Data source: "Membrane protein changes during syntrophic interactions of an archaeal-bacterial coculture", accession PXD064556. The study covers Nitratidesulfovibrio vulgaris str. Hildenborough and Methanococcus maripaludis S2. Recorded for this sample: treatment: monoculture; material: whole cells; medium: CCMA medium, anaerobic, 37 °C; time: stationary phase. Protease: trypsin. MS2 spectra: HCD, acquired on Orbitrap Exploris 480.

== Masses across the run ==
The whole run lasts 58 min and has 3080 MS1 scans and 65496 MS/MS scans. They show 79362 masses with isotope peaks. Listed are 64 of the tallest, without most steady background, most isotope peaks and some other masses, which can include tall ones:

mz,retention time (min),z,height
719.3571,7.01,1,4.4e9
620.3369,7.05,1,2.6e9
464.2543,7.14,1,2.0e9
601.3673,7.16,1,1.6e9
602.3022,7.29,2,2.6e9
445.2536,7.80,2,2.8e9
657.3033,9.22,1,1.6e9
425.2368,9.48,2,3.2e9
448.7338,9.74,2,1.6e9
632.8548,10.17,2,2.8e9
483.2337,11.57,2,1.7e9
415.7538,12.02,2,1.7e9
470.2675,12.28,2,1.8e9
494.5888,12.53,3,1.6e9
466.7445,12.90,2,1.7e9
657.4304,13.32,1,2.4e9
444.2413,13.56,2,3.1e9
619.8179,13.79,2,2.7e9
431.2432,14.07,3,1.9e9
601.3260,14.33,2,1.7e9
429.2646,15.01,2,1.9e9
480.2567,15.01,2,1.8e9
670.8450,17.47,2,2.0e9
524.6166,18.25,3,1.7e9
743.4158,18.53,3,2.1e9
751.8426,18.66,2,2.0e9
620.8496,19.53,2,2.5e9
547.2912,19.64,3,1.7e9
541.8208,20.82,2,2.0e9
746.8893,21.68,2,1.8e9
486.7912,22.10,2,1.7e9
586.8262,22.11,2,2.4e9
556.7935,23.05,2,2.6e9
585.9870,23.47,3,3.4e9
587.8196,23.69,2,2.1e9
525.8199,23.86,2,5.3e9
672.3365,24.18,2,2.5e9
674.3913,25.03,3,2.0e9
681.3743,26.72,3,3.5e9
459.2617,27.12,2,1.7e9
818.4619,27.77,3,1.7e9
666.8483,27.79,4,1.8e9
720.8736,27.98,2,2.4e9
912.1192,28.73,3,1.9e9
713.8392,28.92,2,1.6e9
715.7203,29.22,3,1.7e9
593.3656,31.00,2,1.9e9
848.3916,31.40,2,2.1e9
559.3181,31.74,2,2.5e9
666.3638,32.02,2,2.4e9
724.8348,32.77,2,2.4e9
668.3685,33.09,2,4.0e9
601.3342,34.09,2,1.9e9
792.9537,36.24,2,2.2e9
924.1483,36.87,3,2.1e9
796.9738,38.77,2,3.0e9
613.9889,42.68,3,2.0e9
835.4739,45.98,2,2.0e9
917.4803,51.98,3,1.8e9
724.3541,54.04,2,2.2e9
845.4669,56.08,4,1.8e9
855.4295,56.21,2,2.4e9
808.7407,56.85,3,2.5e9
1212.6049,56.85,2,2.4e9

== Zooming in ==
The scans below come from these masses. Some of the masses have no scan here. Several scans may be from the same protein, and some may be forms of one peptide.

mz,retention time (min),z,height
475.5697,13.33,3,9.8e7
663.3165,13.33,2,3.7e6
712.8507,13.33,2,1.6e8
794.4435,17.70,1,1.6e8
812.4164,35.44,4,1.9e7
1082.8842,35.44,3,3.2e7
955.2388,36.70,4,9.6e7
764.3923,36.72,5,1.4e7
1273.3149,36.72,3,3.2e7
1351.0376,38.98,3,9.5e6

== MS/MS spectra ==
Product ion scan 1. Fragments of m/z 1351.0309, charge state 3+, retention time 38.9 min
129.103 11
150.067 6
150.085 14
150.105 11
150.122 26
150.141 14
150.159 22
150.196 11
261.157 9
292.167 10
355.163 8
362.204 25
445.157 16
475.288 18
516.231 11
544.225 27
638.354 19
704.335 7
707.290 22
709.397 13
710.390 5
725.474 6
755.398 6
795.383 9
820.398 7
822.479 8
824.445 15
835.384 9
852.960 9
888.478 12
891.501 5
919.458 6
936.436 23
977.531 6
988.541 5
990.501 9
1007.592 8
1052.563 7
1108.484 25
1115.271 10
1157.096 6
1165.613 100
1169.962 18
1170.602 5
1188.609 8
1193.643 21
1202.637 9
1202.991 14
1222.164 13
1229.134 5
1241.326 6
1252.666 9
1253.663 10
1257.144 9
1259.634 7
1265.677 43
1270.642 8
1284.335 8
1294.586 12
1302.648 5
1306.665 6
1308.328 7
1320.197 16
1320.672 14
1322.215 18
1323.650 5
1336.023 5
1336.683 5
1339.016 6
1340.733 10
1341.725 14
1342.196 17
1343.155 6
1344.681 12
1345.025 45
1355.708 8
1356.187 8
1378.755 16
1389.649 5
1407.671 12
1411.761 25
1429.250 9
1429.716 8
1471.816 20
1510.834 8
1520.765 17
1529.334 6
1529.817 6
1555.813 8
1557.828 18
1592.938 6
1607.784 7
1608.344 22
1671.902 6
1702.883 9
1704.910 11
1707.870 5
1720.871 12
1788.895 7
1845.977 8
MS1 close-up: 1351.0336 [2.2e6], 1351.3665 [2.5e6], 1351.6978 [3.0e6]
Proposed peptide: AEEDVYKTGDSVLISIPEQSIAGHVAFGEGKLAYITGGK via the M+1 peak (prob. 99%)
Protein: Small ribosomal subunit protein eS4 (rps4e, P62428)
Assigned peaks:
* 261.157 = y3
* 362.204 = y4
* 475.288 = y5
* 638.354 = y6
* 709.397 = y7
* 822.479 = y8
* 1007.592 = y10
* 1193.643 = y12
* 1340.733 = y13
* 1411.761 = y14
* 1510.834 = y15
* 824.445 = y16++
* 1704.910 = y17
* 852.960 = y17++
* 888.478 = y18++
* 988.541 = y20++
* 1052.563 = y21++
* 1165.613 = y23++
* 1222.164 = y24++
* 1265.677 = y25++
* 1322.215 = y26++
* 1378.755 = y27++
* 1471.816 = y29++
* 1529.334 = y30++
* 1557.828 = y31++
* 1608.344 = y32++
* 445.157 = b4
* 544.225 = b5
* 707.290 = b6
* 835.384 = b7
* 936.436 = b8
* 1108.484 = b10
* 1294.586 = b12
* 1407.671 = b13
* 704.335 = b13++
* 1520.765 = b14
* 1607.784 = b15
* 1720.871 = b16
* 1270.642 = b24++
* 129.103 = y1-H2O
* 1157.096 = y23-NH3++
* 1257.144 = y25-NH3++
* 1389.649 = b13-H2O
* 795.383 = b15-H2O++
* 1702.883 = b16-H2O
* 516.231 = a5
* 1344.681 = prec-H2O+++
* 1345.025 = prec-NH3+++
* 292.167 = int. YK
* 355.163 = int. PEQ

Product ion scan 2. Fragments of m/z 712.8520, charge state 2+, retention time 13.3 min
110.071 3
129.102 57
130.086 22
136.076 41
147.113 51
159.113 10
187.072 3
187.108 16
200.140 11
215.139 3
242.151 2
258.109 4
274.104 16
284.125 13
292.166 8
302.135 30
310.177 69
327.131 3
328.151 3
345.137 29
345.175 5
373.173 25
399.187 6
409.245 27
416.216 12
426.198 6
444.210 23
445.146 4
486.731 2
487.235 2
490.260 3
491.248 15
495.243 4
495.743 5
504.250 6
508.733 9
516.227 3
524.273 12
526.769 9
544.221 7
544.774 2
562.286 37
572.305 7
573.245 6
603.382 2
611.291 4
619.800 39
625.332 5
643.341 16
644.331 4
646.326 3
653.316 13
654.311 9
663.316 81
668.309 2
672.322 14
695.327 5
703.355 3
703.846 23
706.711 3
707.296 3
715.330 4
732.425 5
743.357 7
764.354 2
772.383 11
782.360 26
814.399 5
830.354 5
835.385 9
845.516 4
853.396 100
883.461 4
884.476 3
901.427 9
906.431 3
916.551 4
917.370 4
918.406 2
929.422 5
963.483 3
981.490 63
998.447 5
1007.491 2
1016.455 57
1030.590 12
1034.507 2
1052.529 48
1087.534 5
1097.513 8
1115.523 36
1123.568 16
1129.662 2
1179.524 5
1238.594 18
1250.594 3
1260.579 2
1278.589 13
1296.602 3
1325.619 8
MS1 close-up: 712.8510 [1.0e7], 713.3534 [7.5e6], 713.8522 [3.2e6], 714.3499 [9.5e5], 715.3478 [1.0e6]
Proposed peptide: VSDAAKAEEDVYK (prob. 99%)
Protein: Small ribosomal subunit protein eS4 (rps4e, P62428)
Assigned peaks:
* 147.113 = y1
* 310.177 = y2
* 409.245 = y3
* 524.273 = y4
* 653.316 = y5
* 782.360 = y6
* 853.396 = y7
* 981.490 = y8
* 491.248 = y8++
* 1052.529 = y9
* 526.769 = y9++
* 1123.568 = y10
* 562.286 = y10++
* 1238.594 = y11
* 619.800 = y11++
* 1325.619 = y12
* 663.316 = y12++
* 187.108 = b2
* 302.135 = b3
* 373.173 = b4
* 444.210 = b5
* 572.305 = b6
* 643.341 = b7
* 772.383 = b8
* 901.427 = b9
* 1016.455 = b10
* 508.733 = b10++
* 1115.523 = b11
* 1278.589 = b12
* 129.102 = y1-H2O
* 130.086 = y1-NH3
* 292.166 = y2-H2O
* 764.354 = y6-H2O
* 835.385 = y7-H2O
* 963.483 = y8-H2O
* 611.291 = y11-NH3++
* 654.311 = y12-H2O++
* 284.125 = b3-H2O
* 426.198 = b5-H2O
* 625.332 = b7-H2O
* 998.447 = b10-H2O
* 1097.513 = b11-H2O
* 1260.579 = b12-H2O
* 159.113 = a2
* 345.175 = a4
* 416.216 = a5
* 1087.534 = a11
* 1250.594 = a12
* 703.846 = prec-H2O++
* 187.072 = int. DA
* 200.140 = int. AK
* 258.109 = int. DAA
* 274.104 = int. SDA
* 136.076 = Y immonium

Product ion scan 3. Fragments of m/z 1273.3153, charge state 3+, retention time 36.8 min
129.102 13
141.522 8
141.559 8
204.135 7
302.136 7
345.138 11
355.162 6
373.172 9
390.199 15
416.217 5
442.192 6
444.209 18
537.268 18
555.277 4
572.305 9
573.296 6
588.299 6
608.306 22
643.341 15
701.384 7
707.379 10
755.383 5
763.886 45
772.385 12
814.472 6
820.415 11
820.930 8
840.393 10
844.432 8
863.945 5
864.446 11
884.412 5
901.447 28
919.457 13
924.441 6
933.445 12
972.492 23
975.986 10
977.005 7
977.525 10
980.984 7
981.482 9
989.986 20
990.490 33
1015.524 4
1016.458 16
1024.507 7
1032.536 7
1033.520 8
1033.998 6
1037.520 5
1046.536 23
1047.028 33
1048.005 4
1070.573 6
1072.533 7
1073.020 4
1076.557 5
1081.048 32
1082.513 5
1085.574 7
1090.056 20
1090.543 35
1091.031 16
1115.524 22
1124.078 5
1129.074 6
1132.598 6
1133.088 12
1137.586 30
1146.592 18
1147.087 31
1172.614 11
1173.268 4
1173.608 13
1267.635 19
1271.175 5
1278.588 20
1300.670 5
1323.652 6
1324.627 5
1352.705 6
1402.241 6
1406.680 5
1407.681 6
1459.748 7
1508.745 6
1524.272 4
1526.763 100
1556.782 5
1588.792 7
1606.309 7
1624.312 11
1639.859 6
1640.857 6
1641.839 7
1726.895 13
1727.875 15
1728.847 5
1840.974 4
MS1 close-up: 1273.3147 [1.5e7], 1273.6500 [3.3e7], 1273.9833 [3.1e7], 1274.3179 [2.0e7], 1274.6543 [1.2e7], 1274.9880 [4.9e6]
Against scan 2, this peptide measures about 2393.23 Da heavier. The peaks in common include that scan's b4, b5, b6, b7, b8, b10, b11 and b12.
Proposed peptide: VSDAAKAEEDVYKTGDSVLISIPEQSIAGHVAFGEGK (prob. 99%)
Protein: Small ribosomal subunit protein eS4 (rps4e, P62428)
Assigned peaks:
* 204.135 = y2
* 390.199 = y4
* 537.268 = y5
* 608.306 = y6
* 707.379 = y7
* 844.432 = y8
* 901.447 = y9
* 972.492 = y10
* 1085.574 = y11
* 1172.614 = y12
* 1300.670 = y13
* 1526.763 = y15
* 763.886 = y15++
* 1639.859 = y16
* 1726.895 = y17
* 863.945 = y17++
* 302.136 = b3
* 373.172 = b4
* 444.209 = b5
* 572.305 = b6
* 643.341 = b7
* 772.385 = b8
* 1016.458 = b10
* 1115.524 = b11
* 1278.588 = b12
* 1406.680 = b13
* 840.393 = b16++
* 933.445 = b18++
* 989.986 = b19++
* 1046.536 = b20++
* 1146.592 = b22++
* 1323.652 = b25++
* 129.102 = y1-H2O
* 1508.745 = y15-H2O
* 1147.087 = y23-H2O++
* 355.162 = b4-H2O
* 555.277 = b6-NH3
* 924.441 = b18-H2O++
* 980.984 = b19-H2O++
* 981.482 = b19-NH3++
* 1037.520 = b20-H2O++
* 1081.048 = b21-H2O++
* 1137.586 = b22-H2O++
* 416.217 = a5
* 1267.635 = prec-NH3+++
* 442.192 = int. PEQS
* 990.490 = b19++ isotope
* 1173.608 = y12 isotope
* 1407.681 = b13 isotope
* 1640.857 = y16 isotope

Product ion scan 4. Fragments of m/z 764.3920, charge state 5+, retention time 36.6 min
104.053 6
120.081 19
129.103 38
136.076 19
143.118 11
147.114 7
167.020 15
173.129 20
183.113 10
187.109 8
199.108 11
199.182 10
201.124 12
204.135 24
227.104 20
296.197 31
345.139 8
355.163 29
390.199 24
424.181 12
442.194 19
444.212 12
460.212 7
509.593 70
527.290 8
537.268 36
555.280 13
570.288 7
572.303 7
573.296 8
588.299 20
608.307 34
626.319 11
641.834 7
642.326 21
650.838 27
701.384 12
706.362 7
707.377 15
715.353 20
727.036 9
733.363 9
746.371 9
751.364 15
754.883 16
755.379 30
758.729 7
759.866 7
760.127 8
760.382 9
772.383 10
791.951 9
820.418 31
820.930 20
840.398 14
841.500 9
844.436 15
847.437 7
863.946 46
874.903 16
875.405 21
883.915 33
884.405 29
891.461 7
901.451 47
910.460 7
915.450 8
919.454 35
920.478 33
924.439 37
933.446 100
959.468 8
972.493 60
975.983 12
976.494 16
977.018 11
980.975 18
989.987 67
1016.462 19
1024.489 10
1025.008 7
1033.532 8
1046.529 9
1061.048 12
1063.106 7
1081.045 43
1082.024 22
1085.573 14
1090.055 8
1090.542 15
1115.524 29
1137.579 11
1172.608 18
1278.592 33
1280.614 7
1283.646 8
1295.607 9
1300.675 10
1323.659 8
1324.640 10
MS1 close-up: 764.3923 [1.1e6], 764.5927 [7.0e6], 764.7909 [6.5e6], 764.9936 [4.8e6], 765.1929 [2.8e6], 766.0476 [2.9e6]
Same neutral mass as scan 3, at another charge and at about the same time. Recurring here: that scan's y7, y8, y9, y10, y11, y12, y13 and y17++.
Proposed peptide: VSDAAKAEEDVYKTGDSVLISIPEQSIAGHVAFGEGK (prob. 99%)
Protein: Small ribosomal subunit protein eS4 (rps4e, P62428)
Assigned peaks:
* 147.114 = y1
* 204.135 = y2
* 390.199 = y4
* 537.268 = y5
* 608.307 = y6
* 707.377 = y7
* 844.436 = y8
* 901.451 = y9
* 972.493 = y10
* 1085.573 = y11
* 1172.608 = y12
* 1300.675 = y13
* 650.838 = y13++
* 715.353 = y14++
* 509.593 = y15+++
* 820.418 = y16++
* 863.946 = y17++
* 920.478 = y18++
* 977.018 = y19++
* 847.437 = y25+++
* 187.109 = b2
* 444.212 = b5
* 572.303 = b6
* 772.383 = b8
* 1016.462 = b10
* 1115.524 = b11
* 1278.592 = b12
* 840.398 = b16++
* 883.915 = b17++
* 933.446 = b18++
* 989.987 = b19++
* 1046.529 = b20++
* 1090.055 = b21++
* 727.036 = b21+++
* 1323.659 = b25++
* 129.103 = y1-H2O
* 1283.646 = y13-NH3
* 641.834 = y13-H2O++
* 642.326 = y13-NH3++
* 706.362 = y14-H2O++
* 754.883 = y15-H2O++
* 755.379 = y15-NH3++
* 355.163 = b4-H2O
* 555.280 = b6-NH3
* 626.319 = b7-NH3
* 884.405 = b9-NH3
* 874.903 = b17-H2O++
* 875.405 = b17-NH3++
* 924.439 = b18-H2O++
* 980.975 = b19-H2O++
* 1081.045 = b21-H2O++
* 1137.579 = b22-H2O++
* 173.129 = int. IS-CO
* 183.113 = int. IS-H2O
* 199.108 = int. PE-CO
* 201.124 = int. IS
* 227.104 = int. PE
* 345.139 = int. EQS
* 442.194 = int. PEQS
* 120.081 = F immonium
* 136.076 = Y immonium

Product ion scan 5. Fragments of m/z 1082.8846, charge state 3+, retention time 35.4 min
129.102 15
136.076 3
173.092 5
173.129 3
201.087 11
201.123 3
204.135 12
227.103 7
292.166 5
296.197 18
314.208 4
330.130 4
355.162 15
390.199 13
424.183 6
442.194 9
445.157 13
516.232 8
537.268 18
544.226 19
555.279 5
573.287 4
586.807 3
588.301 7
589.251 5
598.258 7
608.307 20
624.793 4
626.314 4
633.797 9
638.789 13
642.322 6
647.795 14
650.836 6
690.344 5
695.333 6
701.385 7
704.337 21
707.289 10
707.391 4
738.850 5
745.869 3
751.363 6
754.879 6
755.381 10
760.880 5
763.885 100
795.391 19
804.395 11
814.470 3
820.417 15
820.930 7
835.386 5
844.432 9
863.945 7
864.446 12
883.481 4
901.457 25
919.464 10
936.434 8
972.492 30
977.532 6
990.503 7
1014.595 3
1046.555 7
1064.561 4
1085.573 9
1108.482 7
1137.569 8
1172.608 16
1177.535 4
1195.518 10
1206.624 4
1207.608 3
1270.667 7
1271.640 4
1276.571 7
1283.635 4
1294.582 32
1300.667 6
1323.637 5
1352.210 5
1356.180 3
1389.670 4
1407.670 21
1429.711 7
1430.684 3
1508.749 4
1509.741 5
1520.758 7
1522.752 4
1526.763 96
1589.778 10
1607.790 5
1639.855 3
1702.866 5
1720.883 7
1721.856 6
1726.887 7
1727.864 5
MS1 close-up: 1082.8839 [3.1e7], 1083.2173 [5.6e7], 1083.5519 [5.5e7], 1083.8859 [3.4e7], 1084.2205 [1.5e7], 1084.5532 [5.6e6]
Compared with scan 4, the neutral mass is about 571.29 Da lighter. Shared peaks include scan 4's y8, y9, y10, y11, y12, y13, y13++ and y17++. Shifted by that mass, divided by the ion's charge: scan 4's b8 to 201.087 (b2 here), b11 to 544.226 (b5 here), b12 to 707.289 (b6 here), b17++ to 598.258 (b11++ here), b18++ to 647.795 (b12++ here).
Proposed peptide: AEEDVYKTGDSVLISIPEQSIAGHVAFGEGK (prob. 99%)
Protein: Small ribosomal subunit protein eS4 (rps4e, P62428)
Assigned peaks:
* 204.135 = y2
* 390.199 = y4
* 537.268 = y5
* 608.307 = y6
* 844.432 = y8
* 901.457 = y9
* 972.492 = y10
* 1085.573 = y11
* 1172.608 = y12
* 586.807 = y12++
* 1300.667 = y13
* 650.836 = y13++
* 1429.711 = y14
* 1526.763 = y15
* 763.885 = y15++
* 1639.855 = y16
* 1726.887 = y17
* 863.945 = y17++
* 1206.624 = y24++
* 1270.667 = y25++
* 1352.210 = y26++
* 201.087 = b2
* 330.130 = b3
* 445.157 = b4
* 544.226 = b5
* 707.289 = b6
* 835.386 = b7
* 936.434 = b8
* 1108.482 = b10
* 1195.518 = b11
* 598.258 = b11++
* 1294.582 = b12
* 647.795 = b12++
* 1407.670 = b13
* 704.337 = b13++
* 1520.758 = b14
* 760.880 = b14++
* 1607.790 = b15
* 804.395 = b15++
* 129.102 = y1-H2O
* 690.344 = y7-NH3
* 1283.635 = y13-NH3
* 642.322 = y13-NH3++
* 1508.749 = y15-H2O
* 1509.741 = y15-NH3
* 754.879 = y15-H2O++
* 589.251 = b11-H2O++
* 1276.571 = b12-H2O
* 638.789 = b12-H2O++
* 695.333 = b13-H2O++
* 1589.778 = b15-H2O
* 795.391 = b15-H2O++
* 1702.866 = b16-H2O
* 173.092 = a2
* 516.232 = a5
* 173.129 = int. IS-CO
* 201.123 = int. IS
* 227.103 = int. PE
* 292.166 = int. YK
* 296.197 = int. LIS-H2O
* 314.208 = int. LIS
* 355.162 = int. PEQ
* 442.194 = int. PEQS
* 555.279 = int. PEQSI
* 626.314 = int. PEQSIA
* 136.076 = Y immonium
* 755.381 = y15-H2O++ isotope
* 864.446 = y17++ isotope

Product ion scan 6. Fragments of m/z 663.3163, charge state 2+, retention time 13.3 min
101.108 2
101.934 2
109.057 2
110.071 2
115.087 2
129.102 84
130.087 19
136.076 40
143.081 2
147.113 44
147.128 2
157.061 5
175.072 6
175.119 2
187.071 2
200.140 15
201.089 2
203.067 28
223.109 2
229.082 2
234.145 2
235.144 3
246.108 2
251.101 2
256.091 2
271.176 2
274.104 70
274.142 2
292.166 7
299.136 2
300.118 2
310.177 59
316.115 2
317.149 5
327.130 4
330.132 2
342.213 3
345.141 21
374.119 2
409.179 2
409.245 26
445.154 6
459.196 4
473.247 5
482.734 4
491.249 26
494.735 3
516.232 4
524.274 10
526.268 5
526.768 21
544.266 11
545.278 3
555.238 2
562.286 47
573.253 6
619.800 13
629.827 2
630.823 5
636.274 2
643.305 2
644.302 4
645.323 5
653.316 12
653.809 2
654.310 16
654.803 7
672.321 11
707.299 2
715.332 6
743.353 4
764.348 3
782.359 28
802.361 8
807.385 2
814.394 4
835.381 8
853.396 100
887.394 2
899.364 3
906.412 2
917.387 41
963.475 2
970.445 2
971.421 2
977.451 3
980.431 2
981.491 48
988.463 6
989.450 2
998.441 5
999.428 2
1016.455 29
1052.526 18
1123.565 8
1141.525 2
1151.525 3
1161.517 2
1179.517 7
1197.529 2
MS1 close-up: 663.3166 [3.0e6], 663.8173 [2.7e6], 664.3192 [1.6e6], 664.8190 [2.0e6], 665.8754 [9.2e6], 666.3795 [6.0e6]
Against scan 2, the neutral mass is about 99.07 Da lighter. The two peak together, so the shorter may have broken off the longer in the ion source. Shared peaks include scan 2's y7, y8, y8++, y9, y9++, y10, y10++ and y11++. Shifted by that mass: scan 2's b3 to 203.067 (b2 here), b4 to 274.104 (b3 here), b5 to 345.141 (b4 here), b9 to 802.361 (b8 here), b10 to 917.387 (b9 here).
Proposed peptide: SDAAKAEEDVYK (prob. 99%)
Protein: Small ribosomal subunit protein eS4 (rps4e, P62428)
Assigned peaks:
* 147.113 = y1
* 310.177 = y2
* 409.245 = y3
* 524.274 = y4
* 653.316 = y5
* 782.359 = y6
* 853.396 = y7
* 981.491 = y8
* 491.249 = y8++
* 1052.526 = y9
* 526.768 = y9++
* 1123.565 = y10
* 562.286 = y10++
* 619.800 = y11++
* 203.067 = b2
* 274.104 = b3
* 345.141 = b4
* 802.361 = b8
* 917.387 = b9
* 459.196 = b9++
* 1016.455 = b10
* 1179.517 = b11
* 129.102 = y1-H2O
* 130.087 = y1-NH3
* 292.166 = y2-H2O
* 764.348 = y6-H2O
* 835.381 = y7-H2O
* 963.475 = y8-H2O
* 482.734 = y8-NH3++
* 256.091 = b3-H2O
* 327.130 = b4-H2O
* 526.268 = b6-H2O
* 998.441 = b10-H2O
* 999.428 = b10-NH3
* 1161.517 = b11-H2O
* 175.072 = a2
* 246.108 = a3
* 317.149 = a4
* 988.463 = a10
* 1151.525 = a11
* 654.310 = prec-H2O++
* 654.803 = prec-NH3++
* 115.087 = int. AA-CO
* 143.081 = int. AA
* 187.071 = int. DA
* 200.140 = int. AK
* 201.089 = int. AE
* 271.176 = int. AAK
* 330.132 = int. AEE
* 342.213 = int. AAKA
* 374.119 = int. EED
* 445.154 = int. AEED
* 101.108 = K immonium
* 136.076 = Y immonium

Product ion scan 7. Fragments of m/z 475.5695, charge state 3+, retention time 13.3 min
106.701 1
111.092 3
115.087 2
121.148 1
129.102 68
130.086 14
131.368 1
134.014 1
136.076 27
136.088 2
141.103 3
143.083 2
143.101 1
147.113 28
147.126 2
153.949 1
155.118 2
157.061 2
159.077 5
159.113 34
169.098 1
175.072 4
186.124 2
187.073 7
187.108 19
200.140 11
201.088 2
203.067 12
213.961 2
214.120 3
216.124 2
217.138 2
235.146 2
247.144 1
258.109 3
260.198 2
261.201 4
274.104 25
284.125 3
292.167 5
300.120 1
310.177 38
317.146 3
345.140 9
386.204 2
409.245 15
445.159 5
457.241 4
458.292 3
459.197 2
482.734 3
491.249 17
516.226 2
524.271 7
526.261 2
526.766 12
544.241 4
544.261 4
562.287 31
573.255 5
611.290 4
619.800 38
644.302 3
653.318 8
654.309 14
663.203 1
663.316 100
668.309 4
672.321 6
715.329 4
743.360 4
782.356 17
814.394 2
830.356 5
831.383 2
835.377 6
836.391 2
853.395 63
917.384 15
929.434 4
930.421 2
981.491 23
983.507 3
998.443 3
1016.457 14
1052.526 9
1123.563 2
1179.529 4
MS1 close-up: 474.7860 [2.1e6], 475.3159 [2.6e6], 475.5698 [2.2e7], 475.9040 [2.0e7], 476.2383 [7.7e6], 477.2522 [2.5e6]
The same neutral mass as scan 2, in a different charge state and at about the same time. Recurring here: that scan's y8, y8++, y9, y9++, y10, y10++, y11++ and y12++.
Proposed peptide: VSDAAKAEEDVYK (prob. 99%)
Protein: Small ribosomal subunit protein eS4 (rps4e, P62428)
Assigned peaks:
* 147.113 = y1
* 310.177 = y2
* 409.245 = y3
* 524.271 = y4
* 653.318 = y5
* 782.356 = y6
* 853.395 = y7
* 981.491 = y8
* 491.249 = y8++
* 1052.526 = y9
* 526.766 = y9++
* 1123.563 = y10
* 562.287 = y10++
* 619.800 = y11++
* 663.316 = y12++
* 187.108 = b2
* 1016.457 = b10
* 129.102 = y1-H2O
* 130.086 = y1-NH3
* 292.167 = y2-H2O
* 835.377 = y7-H2O
* 482.734 = y8-NH3++
* 611.290 = y11-NH3++
* 654.309 = y12-H2O++
* 169.098 = b2-H2O
* 284.125 = b3-H2O
* 998.443 = b10-H2O
* 159.113 = a2
* 115.087 = int. AA-CO
* 143.083 = int. AA
* 159.077 = int. DA-CO
* 175.072 = int. SD-CO
* 187.073 = int. DA
* 200.140 = int. AK
* 201.088 = int. AE
* 203.067 = int. SD
* 258.109 = int. DAA
* 274.104 = int. SDA
* 345.140 = int. SDAA
* 386.204 = int. DAAK
* 445.159 = int. AEED
* 136.076 = Y immonium

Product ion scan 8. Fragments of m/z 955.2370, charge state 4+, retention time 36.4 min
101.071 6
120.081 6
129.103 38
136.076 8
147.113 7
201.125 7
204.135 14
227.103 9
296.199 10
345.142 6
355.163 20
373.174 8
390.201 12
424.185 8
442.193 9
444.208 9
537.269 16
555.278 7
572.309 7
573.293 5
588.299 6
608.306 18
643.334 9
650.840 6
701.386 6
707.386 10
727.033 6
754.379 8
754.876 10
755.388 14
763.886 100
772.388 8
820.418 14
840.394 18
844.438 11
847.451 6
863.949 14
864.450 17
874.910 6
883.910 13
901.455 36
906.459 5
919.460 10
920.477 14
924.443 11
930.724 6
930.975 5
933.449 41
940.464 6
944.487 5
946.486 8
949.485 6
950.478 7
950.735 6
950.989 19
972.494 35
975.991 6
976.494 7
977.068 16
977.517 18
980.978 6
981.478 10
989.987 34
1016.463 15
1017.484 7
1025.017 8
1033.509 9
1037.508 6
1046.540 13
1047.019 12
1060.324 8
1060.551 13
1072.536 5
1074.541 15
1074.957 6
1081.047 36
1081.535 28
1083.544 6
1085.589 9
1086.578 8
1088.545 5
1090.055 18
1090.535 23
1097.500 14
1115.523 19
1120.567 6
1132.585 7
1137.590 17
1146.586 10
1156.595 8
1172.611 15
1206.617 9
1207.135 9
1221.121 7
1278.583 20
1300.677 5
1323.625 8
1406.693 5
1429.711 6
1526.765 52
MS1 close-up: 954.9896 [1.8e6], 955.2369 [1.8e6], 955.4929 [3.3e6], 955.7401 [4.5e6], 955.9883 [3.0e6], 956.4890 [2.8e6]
Same neutral mass as scan 4, in a different charge state and at about the same time. The peaks in common include that scan's y11, y12, y13, y13++, y16++, y17++, y18++ and y25+++.
Proposed peptide: VSDAAKAEEDVYKTGDSVLISIPEQSIAGHVAFGEGK (prob. 99%)
Protein: Small ribosomal subunit protein eS4 (rps4e, P62428)
Assigned peaks:
* 147.113 = y1
* 204.135 = y2
* 390.201 = y4
* 537.269 = y5
* 608.306 = y6
* 707.386 = y7
* 844.438 = y8
* 901.455 = y9
* 972.494 = y10
* 1085.589 = y11
* 1172.611 = y12
* 1300.677 = y13
* 650.840 = y13++
* 1429.711 = y14
* 1526.765 = y15
* 763.886 = y15++
* 820.418 = y16++
* 863.949 = y17++
* 920.477 = y18++
* 1206.617 = y24++
* 847.451 = y25+++
* 373.174 = b4
* 444.208 = b5
* 572.309 = b6
* 643.334 = b7
* 772.388 = b8
* 1016.463 = b10
* 1115.523 = b11
* 1278.583 = b12
* 1406.693 = b13
* 754.379 = b14++
* 840.394 = b16++
* 883.910 = b17++
* 933.449 = b18++
* 989.987 = b19++
* 1046.540 = b20++
* 1090.055 = b21++
* 727.033 = b21+++
* 1146.586 = b22++
* 949.485 = b27+++
* 129.103 = y1-H2O
* 754.876 = y15-H2O++
* 355.163 = b4-H2O
* 555.278 = b6-NH3
* 1097.500 = b11-H2O
* 874.910 = b17-H2O++
* 924.443 = b18-H2O++
* 980.978 = b19-H2O++
* 981.478 = b19-NH3++
* 1037.508 = b20-H2O++
* 1081.047 = b21-H2O++
* 1081.535 = b21-NH3++
* 1137.590 = b22-H2O++
* 950.735 = prec-H2O++++
* 950.989 = prec-NH3++++
* 201.125 = int. IS
* 227.103 = int. PE
* 345.142 = int. EQS
* 442.193 = int. PEQS
* 101.071 = Q immonium
* 120.081 = F immonium
* 136.076 = Y immonium
* 864.450 = y17++ isotope

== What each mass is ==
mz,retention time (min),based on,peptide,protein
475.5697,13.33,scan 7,VSDAAKAEEDVYK,rps4e
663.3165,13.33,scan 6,SDAAKAEEDVYK,rps4e
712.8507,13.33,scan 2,VSDAAKAEEDVYK,rps4e
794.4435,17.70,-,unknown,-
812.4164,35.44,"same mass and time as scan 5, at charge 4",AEEDVYKTGDSVLISIPEQSIAGHVAFGEGK,rps4e
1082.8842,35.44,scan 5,AEEDVYKTGDSVLISIPEQSIAGHVAFGEGK,rps4e
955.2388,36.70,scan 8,VSDAAKAEEDVYKTGDSVLISIPEQSIAGHVAFGEGK,rps4e
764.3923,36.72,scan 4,VSDAAKAEEDVYKTGDSVLISIPEQSIAGHVAFGEGK,rps4e
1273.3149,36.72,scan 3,VSDAAKAEEDVYKTGDSVLISIPEQSIAGHVAFGEGK,rps4e
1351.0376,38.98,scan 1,AEEDVYKTGDSVLISIPEQSIAGHVAFGEGKLAYITGGK via the M+1 peak,rps4e

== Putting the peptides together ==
- Scans 1, 2, 3, 4, 5, 6, 7 and 8: 5 peptides of Small ribosomal subunit protein eS4 (rps4e, P62428). These scans cover residues 150-194 of its 244 residues.